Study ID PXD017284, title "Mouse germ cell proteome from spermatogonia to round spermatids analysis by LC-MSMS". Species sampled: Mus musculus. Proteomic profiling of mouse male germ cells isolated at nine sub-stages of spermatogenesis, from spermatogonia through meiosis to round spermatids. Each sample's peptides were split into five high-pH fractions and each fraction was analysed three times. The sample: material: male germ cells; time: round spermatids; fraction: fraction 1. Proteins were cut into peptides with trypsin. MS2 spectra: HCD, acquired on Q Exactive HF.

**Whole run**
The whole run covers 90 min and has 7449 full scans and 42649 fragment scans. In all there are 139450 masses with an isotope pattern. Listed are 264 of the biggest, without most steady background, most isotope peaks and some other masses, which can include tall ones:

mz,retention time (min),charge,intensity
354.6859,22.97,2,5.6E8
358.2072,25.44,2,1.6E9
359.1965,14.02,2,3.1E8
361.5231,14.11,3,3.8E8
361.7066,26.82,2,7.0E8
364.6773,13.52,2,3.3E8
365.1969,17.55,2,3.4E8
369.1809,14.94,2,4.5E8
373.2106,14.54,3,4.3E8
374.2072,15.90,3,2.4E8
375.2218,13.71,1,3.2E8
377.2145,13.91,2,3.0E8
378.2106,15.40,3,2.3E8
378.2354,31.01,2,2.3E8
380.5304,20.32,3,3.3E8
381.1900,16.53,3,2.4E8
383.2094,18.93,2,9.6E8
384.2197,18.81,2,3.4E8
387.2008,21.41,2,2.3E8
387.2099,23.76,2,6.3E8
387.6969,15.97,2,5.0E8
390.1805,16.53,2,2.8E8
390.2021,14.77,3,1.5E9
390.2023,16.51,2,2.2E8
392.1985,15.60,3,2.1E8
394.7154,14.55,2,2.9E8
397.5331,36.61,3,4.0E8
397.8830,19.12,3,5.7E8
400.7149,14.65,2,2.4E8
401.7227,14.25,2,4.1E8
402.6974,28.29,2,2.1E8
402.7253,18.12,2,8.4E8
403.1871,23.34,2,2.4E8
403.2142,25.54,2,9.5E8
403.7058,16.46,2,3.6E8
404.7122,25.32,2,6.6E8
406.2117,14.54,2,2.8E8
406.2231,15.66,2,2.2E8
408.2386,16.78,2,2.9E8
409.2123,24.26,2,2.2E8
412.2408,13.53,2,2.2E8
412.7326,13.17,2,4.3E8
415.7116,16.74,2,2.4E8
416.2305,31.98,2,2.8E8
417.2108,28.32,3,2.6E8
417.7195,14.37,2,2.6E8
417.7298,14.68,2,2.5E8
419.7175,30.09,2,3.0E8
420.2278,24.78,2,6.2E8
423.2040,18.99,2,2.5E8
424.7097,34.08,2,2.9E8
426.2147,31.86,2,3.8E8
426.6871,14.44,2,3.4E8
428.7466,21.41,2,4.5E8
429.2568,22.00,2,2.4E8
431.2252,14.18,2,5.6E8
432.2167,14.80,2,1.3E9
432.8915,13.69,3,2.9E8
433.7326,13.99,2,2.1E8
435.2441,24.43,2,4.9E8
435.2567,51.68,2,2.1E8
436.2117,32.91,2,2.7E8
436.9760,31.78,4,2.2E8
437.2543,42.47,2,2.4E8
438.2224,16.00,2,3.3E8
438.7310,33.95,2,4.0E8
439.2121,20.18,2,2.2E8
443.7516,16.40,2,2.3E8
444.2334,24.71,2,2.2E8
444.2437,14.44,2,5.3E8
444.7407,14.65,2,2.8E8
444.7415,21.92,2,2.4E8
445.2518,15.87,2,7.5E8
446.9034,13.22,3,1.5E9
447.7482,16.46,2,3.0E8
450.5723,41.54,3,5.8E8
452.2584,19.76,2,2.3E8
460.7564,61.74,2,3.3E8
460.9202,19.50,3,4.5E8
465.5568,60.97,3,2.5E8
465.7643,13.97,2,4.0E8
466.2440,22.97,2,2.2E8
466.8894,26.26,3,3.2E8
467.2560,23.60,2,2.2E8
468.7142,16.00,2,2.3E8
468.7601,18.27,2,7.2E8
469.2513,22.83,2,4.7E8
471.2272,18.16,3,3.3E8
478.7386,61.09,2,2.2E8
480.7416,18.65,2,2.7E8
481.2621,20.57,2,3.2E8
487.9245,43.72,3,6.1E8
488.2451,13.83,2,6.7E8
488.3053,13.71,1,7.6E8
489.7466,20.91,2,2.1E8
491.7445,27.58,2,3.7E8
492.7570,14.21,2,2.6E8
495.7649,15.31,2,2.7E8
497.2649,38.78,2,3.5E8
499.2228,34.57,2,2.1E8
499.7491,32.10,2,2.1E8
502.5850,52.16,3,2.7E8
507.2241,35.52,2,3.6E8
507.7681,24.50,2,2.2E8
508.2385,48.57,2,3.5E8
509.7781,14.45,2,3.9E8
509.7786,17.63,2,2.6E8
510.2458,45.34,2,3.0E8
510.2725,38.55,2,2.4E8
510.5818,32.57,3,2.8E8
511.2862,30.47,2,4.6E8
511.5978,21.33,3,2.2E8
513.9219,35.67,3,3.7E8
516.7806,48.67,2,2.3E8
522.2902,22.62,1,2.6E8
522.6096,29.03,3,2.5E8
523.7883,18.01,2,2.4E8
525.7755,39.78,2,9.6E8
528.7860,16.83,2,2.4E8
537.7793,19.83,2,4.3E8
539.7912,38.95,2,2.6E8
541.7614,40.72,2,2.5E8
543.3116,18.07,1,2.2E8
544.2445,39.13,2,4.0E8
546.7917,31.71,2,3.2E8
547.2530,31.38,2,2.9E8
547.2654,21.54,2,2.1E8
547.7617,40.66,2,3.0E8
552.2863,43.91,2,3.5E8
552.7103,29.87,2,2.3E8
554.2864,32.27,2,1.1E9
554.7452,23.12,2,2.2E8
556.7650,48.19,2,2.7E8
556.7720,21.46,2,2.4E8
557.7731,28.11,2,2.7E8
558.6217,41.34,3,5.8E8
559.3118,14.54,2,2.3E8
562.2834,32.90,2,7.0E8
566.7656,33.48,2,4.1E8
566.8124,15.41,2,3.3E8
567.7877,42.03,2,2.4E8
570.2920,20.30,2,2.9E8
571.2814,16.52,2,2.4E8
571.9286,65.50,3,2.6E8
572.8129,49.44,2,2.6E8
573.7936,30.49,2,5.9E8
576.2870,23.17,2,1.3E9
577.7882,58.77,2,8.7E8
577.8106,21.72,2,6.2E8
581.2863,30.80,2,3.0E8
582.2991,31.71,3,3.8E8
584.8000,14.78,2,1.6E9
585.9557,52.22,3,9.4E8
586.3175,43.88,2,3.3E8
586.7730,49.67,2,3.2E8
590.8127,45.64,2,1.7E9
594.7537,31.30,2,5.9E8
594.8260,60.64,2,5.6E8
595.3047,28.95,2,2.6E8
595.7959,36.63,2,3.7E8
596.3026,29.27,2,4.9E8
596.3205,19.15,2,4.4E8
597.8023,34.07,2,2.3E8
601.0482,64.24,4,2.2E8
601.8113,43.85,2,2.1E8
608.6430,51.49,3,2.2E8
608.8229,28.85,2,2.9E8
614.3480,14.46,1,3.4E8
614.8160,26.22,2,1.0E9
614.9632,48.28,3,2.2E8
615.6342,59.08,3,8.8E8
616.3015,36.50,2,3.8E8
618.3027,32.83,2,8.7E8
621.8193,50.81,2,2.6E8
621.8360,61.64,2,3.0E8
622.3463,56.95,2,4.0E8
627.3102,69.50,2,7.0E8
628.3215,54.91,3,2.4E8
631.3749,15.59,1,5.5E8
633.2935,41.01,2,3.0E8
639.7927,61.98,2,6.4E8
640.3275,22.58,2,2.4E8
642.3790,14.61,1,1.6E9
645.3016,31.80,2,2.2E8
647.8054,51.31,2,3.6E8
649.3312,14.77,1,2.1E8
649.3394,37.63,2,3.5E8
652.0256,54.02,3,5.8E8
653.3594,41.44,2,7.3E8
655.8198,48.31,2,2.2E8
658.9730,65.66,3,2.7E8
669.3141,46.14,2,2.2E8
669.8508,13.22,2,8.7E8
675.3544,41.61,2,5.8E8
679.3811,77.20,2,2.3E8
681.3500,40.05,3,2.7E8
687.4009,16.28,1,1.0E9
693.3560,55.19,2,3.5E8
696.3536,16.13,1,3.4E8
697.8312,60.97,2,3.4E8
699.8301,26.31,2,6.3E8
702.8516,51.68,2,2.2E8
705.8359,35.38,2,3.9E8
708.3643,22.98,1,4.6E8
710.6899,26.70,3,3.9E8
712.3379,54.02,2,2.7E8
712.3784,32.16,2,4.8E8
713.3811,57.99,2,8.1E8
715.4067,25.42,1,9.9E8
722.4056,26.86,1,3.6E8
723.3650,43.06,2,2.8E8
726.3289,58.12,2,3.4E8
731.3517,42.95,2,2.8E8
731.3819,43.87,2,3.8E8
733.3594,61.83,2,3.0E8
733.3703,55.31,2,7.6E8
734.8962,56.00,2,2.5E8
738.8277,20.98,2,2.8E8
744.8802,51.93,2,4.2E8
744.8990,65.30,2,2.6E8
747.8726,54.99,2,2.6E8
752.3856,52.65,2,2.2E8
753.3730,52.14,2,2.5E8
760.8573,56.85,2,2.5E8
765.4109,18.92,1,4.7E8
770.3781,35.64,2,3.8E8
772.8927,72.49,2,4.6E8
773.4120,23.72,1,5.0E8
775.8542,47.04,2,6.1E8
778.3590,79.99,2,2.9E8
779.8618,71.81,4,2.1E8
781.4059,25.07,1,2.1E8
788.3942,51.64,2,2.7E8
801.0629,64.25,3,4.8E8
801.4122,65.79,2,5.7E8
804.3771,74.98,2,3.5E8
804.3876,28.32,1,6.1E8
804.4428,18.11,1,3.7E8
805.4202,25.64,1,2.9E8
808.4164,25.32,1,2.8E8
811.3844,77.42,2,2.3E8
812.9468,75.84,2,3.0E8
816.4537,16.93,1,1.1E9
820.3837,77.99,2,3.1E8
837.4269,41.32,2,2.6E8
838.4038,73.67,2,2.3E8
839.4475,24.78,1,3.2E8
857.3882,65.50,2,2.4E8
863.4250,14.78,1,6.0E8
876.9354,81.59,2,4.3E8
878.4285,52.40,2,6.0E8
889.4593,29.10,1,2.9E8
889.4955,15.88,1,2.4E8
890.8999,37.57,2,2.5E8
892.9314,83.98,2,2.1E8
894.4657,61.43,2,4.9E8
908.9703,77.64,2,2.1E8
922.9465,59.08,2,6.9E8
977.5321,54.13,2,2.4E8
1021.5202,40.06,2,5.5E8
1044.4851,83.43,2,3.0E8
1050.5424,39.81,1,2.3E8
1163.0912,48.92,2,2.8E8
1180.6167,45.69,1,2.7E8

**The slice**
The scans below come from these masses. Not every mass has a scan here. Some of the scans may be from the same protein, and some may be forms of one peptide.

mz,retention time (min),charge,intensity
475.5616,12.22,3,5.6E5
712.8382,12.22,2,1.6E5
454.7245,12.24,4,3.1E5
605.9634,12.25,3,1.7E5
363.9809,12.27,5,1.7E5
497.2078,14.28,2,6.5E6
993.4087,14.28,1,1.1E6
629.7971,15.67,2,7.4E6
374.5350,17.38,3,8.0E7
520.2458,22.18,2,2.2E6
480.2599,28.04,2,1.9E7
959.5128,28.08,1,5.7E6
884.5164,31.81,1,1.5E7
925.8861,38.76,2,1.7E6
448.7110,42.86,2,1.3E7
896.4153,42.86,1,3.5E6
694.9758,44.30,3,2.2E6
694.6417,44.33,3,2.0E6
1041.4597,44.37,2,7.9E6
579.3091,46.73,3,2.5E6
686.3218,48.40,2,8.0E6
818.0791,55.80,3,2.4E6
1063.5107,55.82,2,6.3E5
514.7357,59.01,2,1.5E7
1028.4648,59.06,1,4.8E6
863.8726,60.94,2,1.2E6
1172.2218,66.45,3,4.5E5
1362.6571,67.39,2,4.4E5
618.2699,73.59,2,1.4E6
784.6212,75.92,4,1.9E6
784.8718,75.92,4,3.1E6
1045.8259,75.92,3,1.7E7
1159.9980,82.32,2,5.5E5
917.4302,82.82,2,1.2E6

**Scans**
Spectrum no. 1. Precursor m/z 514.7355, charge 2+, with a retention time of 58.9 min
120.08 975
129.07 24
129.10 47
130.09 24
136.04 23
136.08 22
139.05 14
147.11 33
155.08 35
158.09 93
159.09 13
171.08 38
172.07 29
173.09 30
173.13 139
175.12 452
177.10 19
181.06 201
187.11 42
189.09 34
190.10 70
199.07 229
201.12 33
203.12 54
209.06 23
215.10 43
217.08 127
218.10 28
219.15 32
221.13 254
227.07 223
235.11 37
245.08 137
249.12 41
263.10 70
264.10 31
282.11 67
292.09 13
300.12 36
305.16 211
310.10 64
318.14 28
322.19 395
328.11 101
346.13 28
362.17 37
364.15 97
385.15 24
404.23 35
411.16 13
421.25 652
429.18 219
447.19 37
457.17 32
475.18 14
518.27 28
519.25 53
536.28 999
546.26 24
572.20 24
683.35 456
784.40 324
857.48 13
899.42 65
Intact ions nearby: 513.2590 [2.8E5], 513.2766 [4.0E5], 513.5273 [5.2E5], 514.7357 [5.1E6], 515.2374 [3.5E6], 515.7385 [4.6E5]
Leading candidate: EDTFDVFR
Posterior probability: 99%
Labelled peaks: 120.08 = imm F; 158.09 = y1-NH3; 175.12 = y1; 187.11 = internal DV-CO; 215.10 = internal DV; 217.08 = a2; 221.13 = internal TF-CO; 227.07 = b2-H2O; 235.11 = internal FD-CO; 245.08 = b2; 249.12 = internal TF; 263.10 = internal FD; 305.16 = y2-NH3; 322.19 = y2; 328.11 = b3-H2O; 362.17 = internal FDV; 364.15 = internal DTF; 404.23 = y3-NH3; 421.25 = y3; 475.18 = b4-H2O; 518.27 = y4-H2O; 519.25 = y4-NH3; 536.28 = y4; 683.35 = y5; 784.40 = y6; 899.42 = y7

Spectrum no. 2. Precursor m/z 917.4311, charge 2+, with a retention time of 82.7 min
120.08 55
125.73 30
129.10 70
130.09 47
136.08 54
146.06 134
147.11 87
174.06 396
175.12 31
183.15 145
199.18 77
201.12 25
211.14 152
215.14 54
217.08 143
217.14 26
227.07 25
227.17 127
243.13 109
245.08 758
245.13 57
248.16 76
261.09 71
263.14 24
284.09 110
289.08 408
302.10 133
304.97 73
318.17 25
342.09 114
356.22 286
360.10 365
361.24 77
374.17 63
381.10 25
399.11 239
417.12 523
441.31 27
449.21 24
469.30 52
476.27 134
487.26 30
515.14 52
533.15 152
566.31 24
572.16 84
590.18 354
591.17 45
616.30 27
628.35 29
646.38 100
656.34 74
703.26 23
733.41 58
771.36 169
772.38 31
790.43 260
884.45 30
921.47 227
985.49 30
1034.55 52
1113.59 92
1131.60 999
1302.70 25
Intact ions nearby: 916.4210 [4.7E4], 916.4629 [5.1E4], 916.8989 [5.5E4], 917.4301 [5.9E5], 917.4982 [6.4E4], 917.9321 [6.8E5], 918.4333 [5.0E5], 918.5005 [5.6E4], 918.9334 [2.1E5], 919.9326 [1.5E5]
Leading candidate: [Acetyl]-MDEDGLPLMGSGIDLTK
Posterior probability: 99%
Labelled peaks: 129.10 = y1-H2O; 130.09 = y1-NH3; 146.06 = a1; 147.11 = y1; 174.06 = b1; 183.15 = internal LP-CO; 211.14 = internal LP; 215.14 = internal LT; 217.08 = internal DE-CO; 217.14 = internal LM-CO; 227.07 = internal DE-H2O; 245.08 = internal DE; 245.13 = internal LM; 248.16 = y2; 261.09 = a2; 284.09 = internal EDG-H2O; 289.08 = b2; 302.10 = internal EDG; 342.09 = internal DED-H2O; 360.10 = internal DED; 361.24 = y3; 417.12 = internal DEDG; 476.27 = y4; 515.14 = b4-H2O; 533.15 = b4; 566.31 = y11^2+; 572.16 = b5-H2O; 590.18 = b5; 646.38 = y6; 703.26 = b6; 733.41 = y7; 790.43 = y8; 921.47 = y9; 1034.55 = y10; 1113.59 = y11-H2O; 1131.60 = y11

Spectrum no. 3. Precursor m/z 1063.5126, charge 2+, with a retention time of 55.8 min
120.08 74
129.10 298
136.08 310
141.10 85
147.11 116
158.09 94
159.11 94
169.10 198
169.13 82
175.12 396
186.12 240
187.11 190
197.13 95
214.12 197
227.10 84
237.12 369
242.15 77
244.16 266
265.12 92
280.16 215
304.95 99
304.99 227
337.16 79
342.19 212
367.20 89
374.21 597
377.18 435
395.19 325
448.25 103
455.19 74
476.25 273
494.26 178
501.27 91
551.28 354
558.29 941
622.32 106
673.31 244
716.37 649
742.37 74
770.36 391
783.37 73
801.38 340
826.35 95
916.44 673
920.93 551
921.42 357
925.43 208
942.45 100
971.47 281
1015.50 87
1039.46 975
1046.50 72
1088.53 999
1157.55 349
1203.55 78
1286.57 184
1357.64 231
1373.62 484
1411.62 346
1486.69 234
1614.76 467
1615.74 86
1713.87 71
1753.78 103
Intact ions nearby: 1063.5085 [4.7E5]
Leading candidate: EPVSVGALSEGEGLGADGPEQK
Posterior probability: 99%
Labelled peaks: 129.10 = y1-H2O; 147.11 = y1; 227.10 = b2; 242.15 = internal GAL; 395.19 = b4-H2O; 494.26 = b5-H2O; 501.27 = y4; 551.28 = b6-H2O; 558.29 = y5; 622.32 = b7-H2O; 673.31 = y6; 770.36 = y16-H2O^2+; 783.37 = y8-H2O; 801.38 = y8; 971.47 = y10; 1157.55 = y12; 1286.57 = y13; 1373.62 = y14; 1486.69 = y15; 1614.76 = y17

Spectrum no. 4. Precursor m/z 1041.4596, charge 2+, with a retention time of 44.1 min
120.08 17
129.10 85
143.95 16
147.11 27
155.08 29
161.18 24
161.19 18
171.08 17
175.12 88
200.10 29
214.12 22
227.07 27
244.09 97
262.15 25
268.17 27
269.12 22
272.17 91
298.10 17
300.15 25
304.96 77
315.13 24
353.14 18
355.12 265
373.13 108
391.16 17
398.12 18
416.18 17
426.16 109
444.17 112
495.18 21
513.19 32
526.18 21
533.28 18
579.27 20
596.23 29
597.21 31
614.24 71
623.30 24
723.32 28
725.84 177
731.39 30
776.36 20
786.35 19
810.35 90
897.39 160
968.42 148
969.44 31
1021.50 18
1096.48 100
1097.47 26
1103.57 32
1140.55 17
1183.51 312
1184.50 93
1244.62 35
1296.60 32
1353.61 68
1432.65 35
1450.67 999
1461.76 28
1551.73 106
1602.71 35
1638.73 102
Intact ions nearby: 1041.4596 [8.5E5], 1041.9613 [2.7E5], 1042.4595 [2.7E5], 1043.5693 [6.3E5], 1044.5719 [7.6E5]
Leading candidate: EDQASTPGLSQASSGSC[Carbamidomethyl]FPR
Posterior probability: 99%
Labelled peaks: 120.08 = imm F; 155.08 = internal PG; 175.12 = y1; 200.10 = internal QA; 227.07 = b2-H2O; 244.09 = internal DQ; 268.17 = internal PGL; 272.17 = y2; 315.13 = internal DQA; 355.12 = b3-H2O; 373.13 = b3; 416.18 = a4; 426.16 = b4-H2O; 444.17 = b4; 513.19 = b5-H2O; 579.27 = y4; 614.24 = b6-H2O; 723.32 = y6; 725.84 = y14^2+; 776.36 = y15^2+; 810.35 = y7; 897.39 = y8; 968.42 = y9; 1096.48 = y10; 1097.47 = b11-NH3; 1183.51 = y11; 1296.60 = y12; 1353.61 = y13; 1432.65 = y14-H2O; 1450.67 = y14; 1551.73 = y15; 1638.73 = y16

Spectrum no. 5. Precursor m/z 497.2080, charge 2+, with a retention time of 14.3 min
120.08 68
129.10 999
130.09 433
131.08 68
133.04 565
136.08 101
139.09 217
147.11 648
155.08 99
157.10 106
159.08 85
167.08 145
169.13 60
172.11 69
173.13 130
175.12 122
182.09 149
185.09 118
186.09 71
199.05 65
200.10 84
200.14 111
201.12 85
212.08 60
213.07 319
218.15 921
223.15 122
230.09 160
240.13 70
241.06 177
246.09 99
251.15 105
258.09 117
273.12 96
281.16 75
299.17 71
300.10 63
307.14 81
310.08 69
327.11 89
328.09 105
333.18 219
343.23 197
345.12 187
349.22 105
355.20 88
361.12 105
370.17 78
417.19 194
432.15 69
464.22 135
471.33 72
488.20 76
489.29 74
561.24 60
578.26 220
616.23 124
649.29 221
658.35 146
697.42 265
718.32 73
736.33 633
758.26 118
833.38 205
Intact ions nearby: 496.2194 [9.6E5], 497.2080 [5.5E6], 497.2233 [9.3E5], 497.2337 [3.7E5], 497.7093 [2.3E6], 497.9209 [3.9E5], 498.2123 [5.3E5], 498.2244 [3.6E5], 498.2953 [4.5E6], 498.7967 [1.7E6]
Leading candidate: C[Carbamidomethyl]PSANMDAK
Posterior probability: 99%
Labelled peaks: 129.10 = y1-H2O; 130.09 = y1-NH3; 131.08 = internal SA-CO; 133.04 = a1; 147.11 = y1; 157.10 = internal PS-CO; 159.08 = internal SA; 167.08 = internal PS-H2O; 185.09 = internal PS; 186.09 = internal AN; 200.14 = y2-H2O; 201.12 = y2-NH3; 218.15 = y2; 230.09 = a2; 246.09 = internal NM; 258.09 = b2; 273.12 = internal SAN; 327.11 = b3-H2O; 333.18 = y3; 345.12 = b3; 361.12 = internal NMD; 370.17 = internal PSAN; 417.19 = y8^2+; 432.15 = internal ANMD; 464.22 = y4; 488.20 = p-H2O^2+; 561.24 = y5-NH3; 578.26 = y5; 616.23 = internal PSANMD; 649.29 = y6; 718.32 = y7-H2O; 736.33 = y7; 758.26 = b7-H2O; 833.38 = y8

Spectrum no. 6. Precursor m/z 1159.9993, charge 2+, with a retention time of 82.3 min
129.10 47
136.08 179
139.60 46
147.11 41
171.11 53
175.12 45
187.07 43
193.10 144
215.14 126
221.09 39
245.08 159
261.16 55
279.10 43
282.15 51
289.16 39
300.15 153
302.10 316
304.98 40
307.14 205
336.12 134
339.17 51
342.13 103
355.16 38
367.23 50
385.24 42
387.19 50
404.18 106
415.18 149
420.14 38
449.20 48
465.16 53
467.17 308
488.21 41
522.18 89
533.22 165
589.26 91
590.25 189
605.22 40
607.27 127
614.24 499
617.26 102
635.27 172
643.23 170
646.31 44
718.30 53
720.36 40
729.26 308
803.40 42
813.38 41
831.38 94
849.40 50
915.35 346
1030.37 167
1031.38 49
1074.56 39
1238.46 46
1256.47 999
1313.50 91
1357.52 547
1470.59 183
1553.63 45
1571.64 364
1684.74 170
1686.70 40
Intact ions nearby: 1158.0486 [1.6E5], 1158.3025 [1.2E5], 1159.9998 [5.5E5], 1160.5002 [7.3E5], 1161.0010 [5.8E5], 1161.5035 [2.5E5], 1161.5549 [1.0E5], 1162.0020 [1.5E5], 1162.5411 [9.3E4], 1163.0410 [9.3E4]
Leading candidate: GYDEGLLTLTPEDWDFC[Carbamidomethyl]C[Carbamidomethyl]K
Posterior probability: 99%
Labelled peaks: 129.10 = y1-H2O; 136.08 = imm Y; 147.11 = y1; 171.11 = internal GL; 187.07 = internal EG; 193.10 = a2; 215.14 = internal LT; 221.09 = b2; 245.08 = internal DE; 279.10 = internal YD; 282.15 = internal EGL-H2O; 300.15 = internal EGL; 302.10 = internal DEG; 307.14 = y2; 336.12 = b3; 342.13 = internal PED; 385.24 = internal GLLT; 415.18 = internal DEGL; 465.16 = b4; 467.17 = y3; 522.18 = b5; 607.27 = a6; 614.24 = y4; 617.26 = b6-H2O; 635.27 = b6; 729.26 = y5; 831.38 = b8-H2O; 849.40 = b8; 915.35 = y6; 1030.37 = y7; 1238.46 = y9-H2O; 1256.47 = y9; 1357.52 = y10; 1470.59 = y11; 1553.63 = y12-H2O; 1571.64 = y12; 1684.74 = y13

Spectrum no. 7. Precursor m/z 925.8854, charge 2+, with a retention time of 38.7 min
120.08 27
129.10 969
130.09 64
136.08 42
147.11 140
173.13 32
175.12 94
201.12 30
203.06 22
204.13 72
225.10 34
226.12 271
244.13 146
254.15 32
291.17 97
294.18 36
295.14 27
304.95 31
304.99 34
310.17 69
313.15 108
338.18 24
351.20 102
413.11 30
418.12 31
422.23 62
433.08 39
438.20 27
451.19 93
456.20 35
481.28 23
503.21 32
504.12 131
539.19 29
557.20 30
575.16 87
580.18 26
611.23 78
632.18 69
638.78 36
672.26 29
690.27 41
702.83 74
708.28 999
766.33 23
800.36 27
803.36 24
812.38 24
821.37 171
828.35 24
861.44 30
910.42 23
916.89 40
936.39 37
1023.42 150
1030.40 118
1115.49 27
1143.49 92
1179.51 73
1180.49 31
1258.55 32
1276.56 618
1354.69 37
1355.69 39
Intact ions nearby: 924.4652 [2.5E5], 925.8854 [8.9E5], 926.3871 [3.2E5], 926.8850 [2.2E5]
Leading candidate: C[Pyro-carbamidomethyl]TSDKPGVSDIPC[Carbamidomethyl]C[Carbamidomethyl]SGK
Posterior probability: 70%
Labelled peaks: 129.10 = y1-H2O; 130.09 = y1-NH3; 147.11 = y1; 203.06 = internal SD; 204.13 = y2; 244.13 = internal DK; 254.15 = internal PGV; 291.17 = y3; 418.12 = internal PC[Carbamidomethyl]C[Carbamidomethyl]; 451.19 = y4; 503.21 = y9-H2O^2+; 557.20 = b5-H2O; 611.23 = y5; 638.78 = y12^2+; 672.26 = b6; 690.27 = y6-H2O; 702.83 = y13^2+; 708.28 = y6; 800.36 = a8; 803.36 = y7-H2O; 821.37 = y7; 828.35 = b8; 916.89 = p-H2O^2+; 936.39 = y8; 1023.42 = y9; 1030.40 = b10; 1143.49 = b11; 1179.51 = y11; 1258.55 = y12-H2O; 1276.56 = y12

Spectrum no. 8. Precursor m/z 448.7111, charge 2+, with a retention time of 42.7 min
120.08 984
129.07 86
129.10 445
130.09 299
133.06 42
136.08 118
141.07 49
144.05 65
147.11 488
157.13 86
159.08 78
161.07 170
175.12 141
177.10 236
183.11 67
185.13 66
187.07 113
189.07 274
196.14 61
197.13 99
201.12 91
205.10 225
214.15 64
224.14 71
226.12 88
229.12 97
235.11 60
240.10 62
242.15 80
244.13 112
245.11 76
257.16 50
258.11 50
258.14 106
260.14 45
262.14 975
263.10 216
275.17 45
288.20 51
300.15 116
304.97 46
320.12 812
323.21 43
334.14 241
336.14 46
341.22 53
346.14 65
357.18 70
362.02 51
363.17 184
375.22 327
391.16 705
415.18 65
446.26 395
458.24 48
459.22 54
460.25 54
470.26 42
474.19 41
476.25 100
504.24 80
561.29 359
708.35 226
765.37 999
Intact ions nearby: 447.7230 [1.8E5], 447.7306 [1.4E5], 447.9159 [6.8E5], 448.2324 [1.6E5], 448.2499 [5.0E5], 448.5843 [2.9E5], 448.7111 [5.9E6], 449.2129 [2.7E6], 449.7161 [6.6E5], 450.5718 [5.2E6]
Leading candidate: MGFDAIDK
Posterior probability: 99%
Labelled peaks: 120.08 = imm F; 129.10 = y1-H2O; 130.09 = y1-NH3; 147.11 = y1; 157.13 = internal AI-CO; 159.08 = internal DA-CO; 161.07 = a2; 177.10 = internal GF-CO; 185.13 = internal AI; 187.07 = internal DA; 189.07 = b2; 201.12 = internal ID-CO; 205.10 = internal GF; 229.12 = internal ID; 235.11 = internal FD-CO; 244.13 = y2-H2O; 245.11 = y2-NH3; 262.14 = y2; 263.10 = internal FD; 300.15 = internal DAI; 320.12 = internal GFD; 334.14 = internal FDA; 336.14 = b3; 375.22 = y3; 391.16 = internal GFDA; 415.18 = internal DAID; 446.26 = y4; 561.29 = y5; 708.35 = y6; 765.37 = y7

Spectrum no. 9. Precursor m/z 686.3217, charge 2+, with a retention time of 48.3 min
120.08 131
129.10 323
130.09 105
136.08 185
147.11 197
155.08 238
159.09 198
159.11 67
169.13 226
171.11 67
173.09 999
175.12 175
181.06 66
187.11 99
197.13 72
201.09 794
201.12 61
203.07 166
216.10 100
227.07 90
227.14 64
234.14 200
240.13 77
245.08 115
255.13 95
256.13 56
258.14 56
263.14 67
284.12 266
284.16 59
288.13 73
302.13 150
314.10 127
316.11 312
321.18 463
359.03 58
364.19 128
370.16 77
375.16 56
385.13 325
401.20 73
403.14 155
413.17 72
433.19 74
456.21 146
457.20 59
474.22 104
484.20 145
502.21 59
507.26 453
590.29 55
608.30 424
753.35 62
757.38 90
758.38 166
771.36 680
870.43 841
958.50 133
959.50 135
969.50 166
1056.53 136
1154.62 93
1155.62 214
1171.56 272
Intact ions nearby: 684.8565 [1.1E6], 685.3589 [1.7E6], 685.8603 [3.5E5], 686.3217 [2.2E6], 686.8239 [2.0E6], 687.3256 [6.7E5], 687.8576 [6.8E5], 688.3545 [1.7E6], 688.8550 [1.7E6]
Leading candidate: AEDSVVYTWSSK
Posterior probability: 99%
Labelled peaks: 129.10 = y1-H2O; 130.09 = y1-NH3; 136.08 = imm Y; 147.11 = y1; 159.09 = imm W; 159.11 = internal SV-CO; 173.09 = a2; 187.11 = internal SV; 201.09 = b2; 203.07 = internal DS; 227.07 = internal ED-H2O; 234.14 = y2; 245.08 = internal ED; 263.14 = internal VY; 284.12 = internal DSV-H2O; 288.13 = internal TW; 302.13 = internal DSV; 316.11 = b3; 321.18 = y3; 364.19 = internal VYT; 385.13 = b4-H2O; 401.20 = internal DSVV; 403.14 = b4; 474.22 = a5; 484.20 = b5-H2O; 502.21 = b5; 507.26 = y4; 590.29 = y5-H2O; 608.30 = y5; 753.35 = y6-H2O; 771.36 = y6; 870.43 = y7; 969.50 = y8; 1056.53 = y9; 1171.56 = y10

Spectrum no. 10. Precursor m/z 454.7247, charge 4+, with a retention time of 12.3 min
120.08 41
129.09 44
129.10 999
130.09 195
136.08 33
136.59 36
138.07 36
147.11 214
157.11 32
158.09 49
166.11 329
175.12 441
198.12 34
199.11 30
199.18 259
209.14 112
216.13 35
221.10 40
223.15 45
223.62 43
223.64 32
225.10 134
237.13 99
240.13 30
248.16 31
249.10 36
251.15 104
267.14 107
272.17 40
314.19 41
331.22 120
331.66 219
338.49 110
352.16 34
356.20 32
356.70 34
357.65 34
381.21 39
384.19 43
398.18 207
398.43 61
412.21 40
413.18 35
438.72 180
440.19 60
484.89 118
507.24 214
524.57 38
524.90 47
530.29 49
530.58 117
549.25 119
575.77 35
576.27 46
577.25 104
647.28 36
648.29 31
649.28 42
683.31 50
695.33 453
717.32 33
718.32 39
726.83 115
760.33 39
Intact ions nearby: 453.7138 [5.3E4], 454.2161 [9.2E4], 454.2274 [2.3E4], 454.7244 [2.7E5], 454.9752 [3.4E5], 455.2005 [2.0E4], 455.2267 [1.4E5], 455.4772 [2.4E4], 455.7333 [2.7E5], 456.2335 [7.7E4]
Leading candidate: LIHSSQHHVDESDRR
Posterior probability: 99%
Labelled peaks: 157.11 = y1-H2O; 158.09 = y1-NH3; 166.11 = y2^2+; 175.12 = y1; 199.18 = a2; 267.14 = y4^2+; 314.19 = y2-NH3; 331.22 = y2; 331.66 = y5^2+; 338.49 = y8^3+; 352.16 = internal HVD; 384.19 = y9^3+; 398.18 = y13^4+; 398.43 = y13^4+ 13C; 438.72 = y7^2+; 440.19 = internal HSSQ; 484.89 = y12^3+; 507.24 = y8^2+; 530.58 = y13^3+; 575.77 = y9^2+; 576.27 = y9^2+ 13C; 683.31 = y11^2+; 718.32 = y12-NH3^2+; 726.83 = y12^2+; 760.33 = y6-NH3

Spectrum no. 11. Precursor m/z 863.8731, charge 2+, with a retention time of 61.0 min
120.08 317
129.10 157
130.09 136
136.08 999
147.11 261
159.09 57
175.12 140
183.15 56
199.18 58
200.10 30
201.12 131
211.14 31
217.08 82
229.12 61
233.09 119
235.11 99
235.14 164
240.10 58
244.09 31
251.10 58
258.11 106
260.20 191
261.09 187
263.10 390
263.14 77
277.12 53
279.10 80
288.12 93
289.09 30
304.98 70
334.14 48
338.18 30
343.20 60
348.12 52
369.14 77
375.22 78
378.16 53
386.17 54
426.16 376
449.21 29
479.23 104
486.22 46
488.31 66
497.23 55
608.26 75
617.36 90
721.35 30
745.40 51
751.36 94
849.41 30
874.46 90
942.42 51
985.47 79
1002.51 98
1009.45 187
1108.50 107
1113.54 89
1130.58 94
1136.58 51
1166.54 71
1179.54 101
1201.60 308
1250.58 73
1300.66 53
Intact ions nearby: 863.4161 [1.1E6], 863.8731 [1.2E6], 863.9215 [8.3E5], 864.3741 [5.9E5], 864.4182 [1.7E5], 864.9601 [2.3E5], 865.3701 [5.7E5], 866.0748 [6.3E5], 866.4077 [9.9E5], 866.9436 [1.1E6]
Leading candidate: MESEAAVC[Carbamidomethyl]QLENSMK
Posterior probability: 99%
Labelled peaks: 129.10 = y1-H2O; 130.09 = y1-NH3; 147.11 = y1; 233.09 = a2; 261.09 = b2; 288.12 = internal SEA; 348.12 = b3; 479.23 = y4; 608.26 = y5; 721.35 = y6; 849.41 = y7; 1009.45 = y8; 1108.50 = y9; 1179.54 = y10; 1250.58 = y11
Likely co-fragmented peptide: FDYVAQQEQELDIK/2 at m/z 863.42, with 260.20 = y2; 263.10 = b2; 375.22 = y3; 426.16 = b3; 488.31 = y4; 745.40 = y6; 1201.60 = y10; 1300.66 = y11

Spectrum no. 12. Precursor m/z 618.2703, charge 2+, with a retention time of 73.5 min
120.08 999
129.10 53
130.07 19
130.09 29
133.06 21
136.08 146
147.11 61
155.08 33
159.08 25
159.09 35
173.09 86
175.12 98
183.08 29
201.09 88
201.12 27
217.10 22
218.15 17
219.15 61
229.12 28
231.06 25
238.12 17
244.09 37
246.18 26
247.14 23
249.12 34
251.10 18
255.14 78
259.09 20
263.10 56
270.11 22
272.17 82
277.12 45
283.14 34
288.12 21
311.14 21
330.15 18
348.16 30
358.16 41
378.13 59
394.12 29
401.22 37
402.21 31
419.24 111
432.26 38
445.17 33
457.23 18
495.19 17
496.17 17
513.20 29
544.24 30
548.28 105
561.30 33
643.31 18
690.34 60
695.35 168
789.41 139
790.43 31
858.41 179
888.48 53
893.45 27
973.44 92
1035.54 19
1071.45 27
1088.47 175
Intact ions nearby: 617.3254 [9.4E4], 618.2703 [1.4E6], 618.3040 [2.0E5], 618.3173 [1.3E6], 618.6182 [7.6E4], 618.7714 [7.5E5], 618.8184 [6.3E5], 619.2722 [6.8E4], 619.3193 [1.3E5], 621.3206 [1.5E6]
Leading candidate: unknown

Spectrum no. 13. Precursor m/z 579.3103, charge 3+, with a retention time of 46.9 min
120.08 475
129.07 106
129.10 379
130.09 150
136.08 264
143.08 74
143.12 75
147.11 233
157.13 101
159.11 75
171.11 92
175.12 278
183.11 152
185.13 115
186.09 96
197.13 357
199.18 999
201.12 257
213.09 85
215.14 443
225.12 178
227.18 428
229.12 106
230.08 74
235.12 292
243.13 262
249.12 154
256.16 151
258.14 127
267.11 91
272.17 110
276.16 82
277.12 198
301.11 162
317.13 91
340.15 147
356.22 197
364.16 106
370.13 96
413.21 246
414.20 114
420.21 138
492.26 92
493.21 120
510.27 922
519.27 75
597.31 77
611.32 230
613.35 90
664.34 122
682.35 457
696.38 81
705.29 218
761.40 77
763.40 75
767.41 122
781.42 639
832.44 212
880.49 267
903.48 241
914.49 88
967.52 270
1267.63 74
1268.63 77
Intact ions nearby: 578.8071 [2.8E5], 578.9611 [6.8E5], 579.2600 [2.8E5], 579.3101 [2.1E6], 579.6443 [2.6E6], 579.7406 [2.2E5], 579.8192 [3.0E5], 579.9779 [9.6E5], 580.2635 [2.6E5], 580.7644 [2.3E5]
Leading candidate: none found

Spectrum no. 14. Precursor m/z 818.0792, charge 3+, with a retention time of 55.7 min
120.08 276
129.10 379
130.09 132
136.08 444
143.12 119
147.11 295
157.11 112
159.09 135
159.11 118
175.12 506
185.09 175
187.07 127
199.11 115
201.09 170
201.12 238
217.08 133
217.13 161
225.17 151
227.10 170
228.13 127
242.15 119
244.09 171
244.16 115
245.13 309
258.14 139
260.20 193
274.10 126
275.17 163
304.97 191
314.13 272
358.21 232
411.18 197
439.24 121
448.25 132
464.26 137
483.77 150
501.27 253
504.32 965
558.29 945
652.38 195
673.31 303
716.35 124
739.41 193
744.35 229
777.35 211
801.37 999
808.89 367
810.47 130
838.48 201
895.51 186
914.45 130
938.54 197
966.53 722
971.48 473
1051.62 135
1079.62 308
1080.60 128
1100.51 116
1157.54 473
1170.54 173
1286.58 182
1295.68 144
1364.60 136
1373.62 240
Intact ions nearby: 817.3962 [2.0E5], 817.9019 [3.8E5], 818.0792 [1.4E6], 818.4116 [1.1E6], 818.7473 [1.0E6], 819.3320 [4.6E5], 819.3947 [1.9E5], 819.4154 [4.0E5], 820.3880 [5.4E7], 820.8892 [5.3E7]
Relative to scan 3, this peptide measures about 326.21 Da heavier. The peaks in common include that scan's y4, y5, y6, y8, y10, y12, y13 and y14.
Leading candidate: GIREPVSVGALSEGEGLGADGPEQK
Posterior probability: 99%
Labelled peaks: 129.10 = y1-H2O; 130.09 = y1-NH3; 143.12 = a2; 147.11 = y1; 187.07 = internal EG; 199.11 = internal EP-CO; 201.12 = internal LS; 217.08 = internal SE; 227.10 = internal EP; 228.13 = internal VGA; 242.15 = internal GAL; 244.09 = internal GEG; 258.14 = y2-NH3; 274.10 = internal SEG; 275.17 = y2; 439.24 = b9-H2O^2+; 448.25 = b9^2+; 483.77 = b10^2+; 501.27 = y4; 558.29 = y5; 652.38 = b6; 673.31 = y6; 739.41 = b7; 744.35 = y7; 801.37 = y8; 838.48 = b8; 895.51 = b9; 914.45 = y9; 938.54 = a10; 966.53 = b10; 971.48 = y10; 1051.62 = a11; 1079.62 = b11; 1100.51 = y11; 1157.54 = y12; 1286.58 = y13; 1295.68 = b13; 1373.62 = y14

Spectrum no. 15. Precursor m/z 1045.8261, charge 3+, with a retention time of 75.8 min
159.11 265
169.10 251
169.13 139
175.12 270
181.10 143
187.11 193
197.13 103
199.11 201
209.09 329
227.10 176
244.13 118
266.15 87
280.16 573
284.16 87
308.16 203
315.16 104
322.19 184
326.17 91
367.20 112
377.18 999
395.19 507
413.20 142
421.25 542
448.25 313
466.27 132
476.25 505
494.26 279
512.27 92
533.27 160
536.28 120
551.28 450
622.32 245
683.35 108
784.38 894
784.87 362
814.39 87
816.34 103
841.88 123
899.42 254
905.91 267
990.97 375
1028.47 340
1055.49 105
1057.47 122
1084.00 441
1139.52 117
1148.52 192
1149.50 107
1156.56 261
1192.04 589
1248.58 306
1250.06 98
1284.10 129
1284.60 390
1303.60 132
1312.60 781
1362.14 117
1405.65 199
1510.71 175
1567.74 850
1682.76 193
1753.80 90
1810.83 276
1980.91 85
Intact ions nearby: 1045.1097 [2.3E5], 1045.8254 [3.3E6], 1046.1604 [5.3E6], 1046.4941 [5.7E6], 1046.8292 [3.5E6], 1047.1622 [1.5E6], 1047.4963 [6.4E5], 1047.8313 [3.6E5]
Relative to scan 3, this peptide measures about 1009.45 Da heavier. Recurring here: that scan's b2. Moved by the same mass: that scan's y1 to 1156.56 (y9 here), y4 to 1510.71 (y12 here), y5 to 1567.74 (y13 here), y6 to 1682.76 (y14 here), y8 to 1810.83 (y16 here).
Leading candidate: EPVSVGALSEGEGLGADGPEQKEDTFDVFR
Posterior probability: 99%
Labelled peaks: 159.11 = internal VS-CO; 169.10 = internal VS-H2O; 169.13 = internal PV-CO; 175.12 = y1; 187.11 = internal VS; 197.13 = internal PV; 199.11 = a2; 209.09 = b2-H2O; 227.10 = b2; 244.13 = internal SVG; 266.15 = internal PVS-H2O; 284.16 = internal PVS; 308.16 = b3-H2O; 315.16 = internal SVGA; 322.19 = y2; 326.17 = b3; 395.19 = b4-H2O; 413.20 = b4; 421.25 = y3; 494.26 = b5-H2O; 512.27 = b5; 536.28 = y4; 551.28 = b6-H2O; 622.32 = b7-H2O; 683.35 = y5; 841.88 = y14^2+; 899.42 = y7; 905.91 = y16^2+; 990.97 = y18^2+; 1028.47 = y8; 1055.49 = y19^2+; 1084.00 = y20^2+; 1148.52 = y21^2+; 1156.56 = y9; 1192.04 = y22^2+; 1248.58 = y23^2+; 1284.10 = y24^2+; 1303.60 = y25-H2O^2+; 1312.60 = y25^2+; 1362.14 = y26^2+; 1405.65 = y27^2+; 1510.71 = y12; 1567.74 = y13; 1682.76 = y14; 1753.80 = y15; 1810.83 = y16; 1980.91 = y18

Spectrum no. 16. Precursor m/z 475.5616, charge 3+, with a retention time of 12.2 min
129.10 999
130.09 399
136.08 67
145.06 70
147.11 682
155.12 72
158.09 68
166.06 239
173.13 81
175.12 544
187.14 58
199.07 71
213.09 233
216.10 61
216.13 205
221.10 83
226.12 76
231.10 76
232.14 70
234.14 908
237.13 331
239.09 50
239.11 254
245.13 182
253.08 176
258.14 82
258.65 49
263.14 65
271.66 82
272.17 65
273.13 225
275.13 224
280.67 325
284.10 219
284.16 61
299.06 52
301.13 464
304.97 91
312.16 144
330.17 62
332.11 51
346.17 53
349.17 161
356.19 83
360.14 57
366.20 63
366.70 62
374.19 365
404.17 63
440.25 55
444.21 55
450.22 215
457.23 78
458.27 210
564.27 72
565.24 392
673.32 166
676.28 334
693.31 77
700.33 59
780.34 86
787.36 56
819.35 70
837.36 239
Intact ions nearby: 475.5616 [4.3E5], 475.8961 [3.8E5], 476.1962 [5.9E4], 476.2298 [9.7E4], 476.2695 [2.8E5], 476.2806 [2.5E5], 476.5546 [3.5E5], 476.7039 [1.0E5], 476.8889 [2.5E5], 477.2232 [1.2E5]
Leading candidate: VHHTLGSQDTDSK
Posterior probability: 99%
Labelled peaks: 129.10 = y1-H2O; 130.09 = y1-NH3; 145.06 = internal GS; 147.11 = y1; 216.10 = internal SQ; 216.13 = y2-H2O; 221.10 = internal HT-H2O; 234.14 = y2; 237.13 = b2; 239.11 = internal HT; 258.14 = internal LGS; 275.13 = internal HH; 332.11 = internal DTD; 349.17 = y3; 356.19 = b3-H2O; 366.70 = b7^2+; 374.19 = b3; 450.22 = y4; 457.23 = b4-H2O; 565.24 = y5; 676.28 = y6-NH3; 693.31 = y6; 780.34 = y7; 819.35 = y8-H2O; 837.36 = y8

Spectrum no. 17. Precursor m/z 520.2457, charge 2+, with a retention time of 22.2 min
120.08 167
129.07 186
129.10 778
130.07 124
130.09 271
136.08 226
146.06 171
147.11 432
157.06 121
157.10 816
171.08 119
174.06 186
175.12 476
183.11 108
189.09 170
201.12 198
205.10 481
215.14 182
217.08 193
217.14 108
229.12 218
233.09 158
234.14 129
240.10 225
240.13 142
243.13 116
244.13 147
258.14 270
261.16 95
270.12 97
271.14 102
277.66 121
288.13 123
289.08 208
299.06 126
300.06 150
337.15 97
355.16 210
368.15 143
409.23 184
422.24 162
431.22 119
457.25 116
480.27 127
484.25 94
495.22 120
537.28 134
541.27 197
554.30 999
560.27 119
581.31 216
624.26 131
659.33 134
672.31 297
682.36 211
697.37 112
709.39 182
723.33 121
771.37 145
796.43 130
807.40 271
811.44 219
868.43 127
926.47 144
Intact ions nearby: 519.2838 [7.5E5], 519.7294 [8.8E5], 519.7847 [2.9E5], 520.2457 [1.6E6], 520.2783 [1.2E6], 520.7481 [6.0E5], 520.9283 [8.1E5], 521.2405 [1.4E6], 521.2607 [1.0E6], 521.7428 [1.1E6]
Leading candidate: TMEQQFQK
Posterior probability: 80%
Labelled peaks: 120.08 = imm F; 129.10 = y1-H2O; 130.09 = y1-NH3; 147.11 = y1; 205.10 = a2; 233.09 = b2; 258.14 = y2-NH3; 422.24 = y3; 807.40 = y6
Likely co-fragmented peptide: LDGSIPPGQR/2 at m/z 520.28, with 175.12 = y1; 229.12 = b2; 457.25 = y4; 554.30 = y5; 811.44 = y8; 926.47 = y9

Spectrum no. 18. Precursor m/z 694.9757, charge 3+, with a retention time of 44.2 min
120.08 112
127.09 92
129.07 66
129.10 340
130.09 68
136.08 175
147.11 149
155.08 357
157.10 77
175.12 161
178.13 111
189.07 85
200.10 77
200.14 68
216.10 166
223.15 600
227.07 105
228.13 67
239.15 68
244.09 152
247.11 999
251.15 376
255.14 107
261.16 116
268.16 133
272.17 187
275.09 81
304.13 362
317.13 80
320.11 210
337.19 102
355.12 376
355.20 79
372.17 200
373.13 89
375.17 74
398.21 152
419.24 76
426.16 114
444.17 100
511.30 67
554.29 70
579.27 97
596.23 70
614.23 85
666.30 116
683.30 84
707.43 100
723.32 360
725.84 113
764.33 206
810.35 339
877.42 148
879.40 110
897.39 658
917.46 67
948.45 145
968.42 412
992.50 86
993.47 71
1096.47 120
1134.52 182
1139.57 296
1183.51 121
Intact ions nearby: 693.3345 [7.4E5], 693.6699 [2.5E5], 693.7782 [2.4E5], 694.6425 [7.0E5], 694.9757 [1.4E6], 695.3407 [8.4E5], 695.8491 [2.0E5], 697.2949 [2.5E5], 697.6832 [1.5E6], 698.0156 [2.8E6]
Leading candidate: EDQASTPGLSQASSGSC[Carbamidomethyl]FPR selected as M+1
Posterior probability: 99%
Labelled peaks: 120.08 = imm F; 175.12 = y1; 227.07 = b2-H2O; 255.14 = y2-NH3; 268.16 = internal PGL; 272.17 = y2; 355.12 = b3-H2O; 355.20 = internal PGLS; 373.13 = b3; 419.24 = y3; 426.16 = b4-H2O; 444.17 = b4; 554.29 = internal PGLSQA; 579.27 = y4; 614.23 = b6-H2O; 666.30 = y5; 723.32 = y6; 725.84 = y14^2+; 810.35 = y7; 897.39 = y8; 968.42 = y9; 1096.47 = y10; 1183.51 = y11

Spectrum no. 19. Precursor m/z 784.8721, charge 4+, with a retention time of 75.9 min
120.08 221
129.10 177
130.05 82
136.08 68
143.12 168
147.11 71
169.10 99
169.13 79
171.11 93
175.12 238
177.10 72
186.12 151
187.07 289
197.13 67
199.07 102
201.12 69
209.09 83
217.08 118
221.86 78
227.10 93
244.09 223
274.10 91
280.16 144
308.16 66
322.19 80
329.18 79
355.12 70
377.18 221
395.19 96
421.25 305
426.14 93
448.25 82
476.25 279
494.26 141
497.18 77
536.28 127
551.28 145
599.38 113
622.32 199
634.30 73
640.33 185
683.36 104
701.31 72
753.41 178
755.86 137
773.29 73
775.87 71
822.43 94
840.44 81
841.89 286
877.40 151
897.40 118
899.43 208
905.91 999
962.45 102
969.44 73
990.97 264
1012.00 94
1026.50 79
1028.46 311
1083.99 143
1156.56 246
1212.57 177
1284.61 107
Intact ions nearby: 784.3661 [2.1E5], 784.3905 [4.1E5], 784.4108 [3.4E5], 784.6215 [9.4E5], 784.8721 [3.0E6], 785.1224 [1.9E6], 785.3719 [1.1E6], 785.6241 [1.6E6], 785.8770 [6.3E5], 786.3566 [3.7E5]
Leading candidate: EPVSVGALSEGEGLGADGPEQKEDTFDVFR selected as M+1
Posterior probability: 99%
Labelled peaks: 120.08 = imm F; 143.12 = internal GL-CO; 169.13 = internal PV-CO; 171.11 = internal GL; 175.12 = y1; 187.07 = internal EG; 197.13 = internal PV; 199.07 = internal SE-H2O; 201.12 = internal LS; 209.09 = b2-H2O; 217.08 = internal SE; 227.10 = b2; 244.09 = internal GEG; 274.10 = internal SEG; 308.16 = b3-H2O; 322.19 = y2; 329.18 = internal GALS; 395.19 = b4-H2O; 421.25 = y3; 494.26 = b5-H2O; 536.28 = y4; 551.28 = b6-H2O; 622.32 = b7-H2O; 634.30 = y10-NH3^2+; 640.33 = b7; 683.36 = y5; 753.41 = b8; 755.86 = y12^2+; 775.87 = y13-NH3^2+; 822.43 = b9-H2O; 840.44 = b9; 841.89 = y14^2+; 877.40 = y15^2+; 897.40 = y16-NH3^2+; 899.43 = y7; 905.91 = y16^2+; 962.45 = y17^2+; 990.97 = y18^2+; 1026.50 = b11; 1028.46 = y8; 1083.99 = y20^2+; 1156.56 = y9; 1212.57 = b13; 1284.61 = y10

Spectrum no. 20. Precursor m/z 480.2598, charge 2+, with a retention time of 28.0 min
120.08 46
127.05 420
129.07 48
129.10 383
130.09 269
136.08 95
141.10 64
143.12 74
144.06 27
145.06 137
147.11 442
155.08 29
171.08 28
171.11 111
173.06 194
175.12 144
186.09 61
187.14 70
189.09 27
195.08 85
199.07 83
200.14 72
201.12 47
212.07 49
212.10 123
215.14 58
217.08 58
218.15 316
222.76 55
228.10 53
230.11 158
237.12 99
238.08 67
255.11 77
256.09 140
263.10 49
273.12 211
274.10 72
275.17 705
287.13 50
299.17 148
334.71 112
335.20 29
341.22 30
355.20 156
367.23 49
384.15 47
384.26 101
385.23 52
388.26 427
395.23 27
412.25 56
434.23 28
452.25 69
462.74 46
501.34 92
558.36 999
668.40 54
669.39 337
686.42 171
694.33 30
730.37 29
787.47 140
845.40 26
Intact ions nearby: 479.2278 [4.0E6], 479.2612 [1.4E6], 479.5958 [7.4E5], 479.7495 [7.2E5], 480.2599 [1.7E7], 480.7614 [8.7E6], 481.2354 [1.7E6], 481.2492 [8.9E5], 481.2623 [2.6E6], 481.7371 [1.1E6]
Leading candidate: GDTQGLLGAK
Posterior probability: 99%
Labelled peaks: 129.07 = internal GA; 129.10 = y1-H2O; 130.09 = y1-NH3; 143.12 = internal GL-CO; 145.06 = a2; 147.11 = y1; 171.11 = internal GL; 173.06 = b2; 186.09 = internal QG; 189.09 = internal DT-CO; 199.07 = internal DT-H2O; 200.14 = y2-H2O; 201.12 = y2-NH3; 212.10 = internal TQ-H2O; 217.08 = internal DT; 218.15 = y2; 230.11 = internal TQ; 256.09 = b3-H2O; 274.10 = b3; 275.17 = y3; 287.13 = internal TQG; 299.17 = internal QGL; 341.22 = internal GLLG; 384.15 = b4-H2O; 385.23 = y8-H2O^2+; 388.26 = y4; 412.25 = internal QGLL; 501.34 = y5; 558.36 = y6; 669.39 = y7-NH3; 686.42 = y7; 787.47 = y8

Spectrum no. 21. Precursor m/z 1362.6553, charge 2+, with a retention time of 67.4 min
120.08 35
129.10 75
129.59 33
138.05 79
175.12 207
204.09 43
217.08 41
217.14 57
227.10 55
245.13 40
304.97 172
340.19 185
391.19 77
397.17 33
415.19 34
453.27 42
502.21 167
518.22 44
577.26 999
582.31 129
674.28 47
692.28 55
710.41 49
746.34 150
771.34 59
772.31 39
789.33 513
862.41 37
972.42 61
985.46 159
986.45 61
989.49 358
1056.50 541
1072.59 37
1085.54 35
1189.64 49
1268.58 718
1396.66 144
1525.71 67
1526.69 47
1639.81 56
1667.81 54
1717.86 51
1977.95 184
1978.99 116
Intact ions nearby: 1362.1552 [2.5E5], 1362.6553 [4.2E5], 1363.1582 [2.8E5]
Leading candidate: no reliable match

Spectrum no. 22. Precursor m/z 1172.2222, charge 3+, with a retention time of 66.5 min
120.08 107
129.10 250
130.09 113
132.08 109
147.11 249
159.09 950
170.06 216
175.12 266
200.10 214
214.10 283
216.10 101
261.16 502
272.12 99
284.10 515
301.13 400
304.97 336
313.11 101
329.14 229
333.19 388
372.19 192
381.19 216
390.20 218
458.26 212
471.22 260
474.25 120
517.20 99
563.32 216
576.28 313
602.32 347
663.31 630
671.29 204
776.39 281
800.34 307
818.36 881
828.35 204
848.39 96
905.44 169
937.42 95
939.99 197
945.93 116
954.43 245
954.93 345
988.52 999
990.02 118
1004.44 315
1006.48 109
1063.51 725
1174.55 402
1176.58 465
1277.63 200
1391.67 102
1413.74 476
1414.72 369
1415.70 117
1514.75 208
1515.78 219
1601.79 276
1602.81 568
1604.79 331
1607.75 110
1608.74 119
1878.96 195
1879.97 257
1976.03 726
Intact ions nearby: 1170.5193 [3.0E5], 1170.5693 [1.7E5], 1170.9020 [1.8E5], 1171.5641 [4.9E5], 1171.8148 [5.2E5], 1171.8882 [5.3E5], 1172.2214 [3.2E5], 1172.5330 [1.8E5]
Leading candidate: EESHFNSNPYFWPSIPTVSGQIENTMFINK selected as M+1
Posterior probability: 35%
Labelled peaks: 120.08 = imm F; 129.10 = y1-H2O; 130.09 = y1-NH3; 147.11 = y1; 159.09 = imm W; 261.16 = y2; 372.19 = internal VSGQ; 818.36 = b13^2+; 939.99 = y17^2+; 988.52 = y18^2+; 1277.63 = y11-NH3; 1878.96 = y17; 1879.97 = y17 13C; 1976.03 = y18

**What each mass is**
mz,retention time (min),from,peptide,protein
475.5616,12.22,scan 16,VHHTLGSQDTDSK,Nt5dc1
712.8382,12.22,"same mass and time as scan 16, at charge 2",VHHTLGSQDTDSK,Nt5dc1
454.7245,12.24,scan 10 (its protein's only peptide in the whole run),LIHSSQHHVDESDRR,Potefam3b (rests on one peptide)
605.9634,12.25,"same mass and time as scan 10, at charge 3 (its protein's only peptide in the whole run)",LIHSSQHHVDESDRR,Potefam3b (rests on one peptide)
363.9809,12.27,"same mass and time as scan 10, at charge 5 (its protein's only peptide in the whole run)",LIHSSQHHVDESDRR,Potefam3b (rests on one peptide)
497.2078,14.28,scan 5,C[Carbamidomethyl]PSANMDAK,Sugp2
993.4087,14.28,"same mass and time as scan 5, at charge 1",C[Carbamidomethyl]PSANMDAK,Sugp2
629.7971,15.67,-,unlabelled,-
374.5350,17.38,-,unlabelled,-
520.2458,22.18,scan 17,TMEQQFQK (uncertain),"Cep162, if the peptide is right"
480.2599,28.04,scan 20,GDTQGLLGAK,Sugp2
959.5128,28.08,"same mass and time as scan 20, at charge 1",GDTQGLLGAK,Sugp2
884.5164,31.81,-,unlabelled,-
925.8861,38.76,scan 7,C[Pyro-carbamidomethyl]TSDKPGVSDIPC[Carbamidomethyl]C[Carbamidomethyl]SGK (uncertain),"Nt5dc1, if the peptide is right"
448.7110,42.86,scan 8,MGFDAIDK,Sugp2
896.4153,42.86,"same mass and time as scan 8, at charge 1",MGFDAIDK,Sugp2
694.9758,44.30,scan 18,EDQASTPGLSQASSGSC[Carbamidomethyl]FPR selected as M+1,Sugp2
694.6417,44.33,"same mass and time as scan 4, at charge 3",EDQASTPGLSQASSGSC[Carbamidomethyl]FPR,Sugp2
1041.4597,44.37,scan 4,EDQASTPGLSQASSGSC[Carbamidomethyl]FPR,Sugp2
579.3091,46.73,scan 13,unlabelled,-
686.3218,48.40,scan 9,AEDSVVYTWSSK,Nt5dc1
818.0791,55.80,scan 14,GIREPVSVGALSEGEGLGADGPEQK,Sugp2
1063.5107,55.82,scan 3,EPVSVGALSEGEGLGADGPEQK,Sugp2
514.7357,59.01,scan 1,EDTFDVFR,Sugp2
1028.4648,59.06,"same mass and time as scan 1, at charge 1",EDTFDVFR,Sugp2
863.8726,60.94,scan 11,MESEAAVC[Carbamidomethyl]QLENSMK,Cep162
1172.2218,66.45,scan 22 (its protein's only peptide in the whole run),EESHFNSNPYFWPSIPTVSGQIENTMFINK selected as M+1 (only a guess),"Zfp384, if the peptide is right (rests on one peptide)"
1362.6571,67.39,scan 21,unlabelled,-
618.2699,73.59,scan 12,unlabelled,-
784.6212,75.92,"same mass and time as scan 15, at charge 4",EPVSVGALSEGEGLGADGPEQKEDTFDVFR,Sugp2
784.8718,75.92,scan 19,EPVSVGALSEGEGLGADGPEQKEDTFDVFR selected as M+1,Sugp2
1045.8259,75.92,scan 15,EPVSVGALSEGEGLGADGPEQKEDTFDVFR,Sugp2
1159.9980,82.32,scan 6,GYDEGLLTLTPEDWDFC[Carbamidomethyl]C[Carbamidomethyl]K,Nt5dc1
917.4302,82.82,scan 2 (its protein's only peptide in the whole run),[Acetyl]-MDEDGLPLMGSGIDLTK,Washc3 (rests on one peptide)

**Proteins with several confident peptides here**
- Scans 1, 3, 4, 5, 8, 14, 15, 18, 19 and 20: 8 peptides of SURP and G-patch domain-containing protein 2 (Sugp2, Q8CH09). These scans cover residues 220-229, 304-311, 758-766, 916-935 and 1021-1053 of its 1067 residues.
- Scans 6, 9 and 16: 3 peptides of 5'-nucleotidase domain-containing protein 1 (Nt5dc1, Q8C5P5). These scans cover residues 46-64, 396-407 and 449-461 of its 467 residues. Scan 7 may belong here too.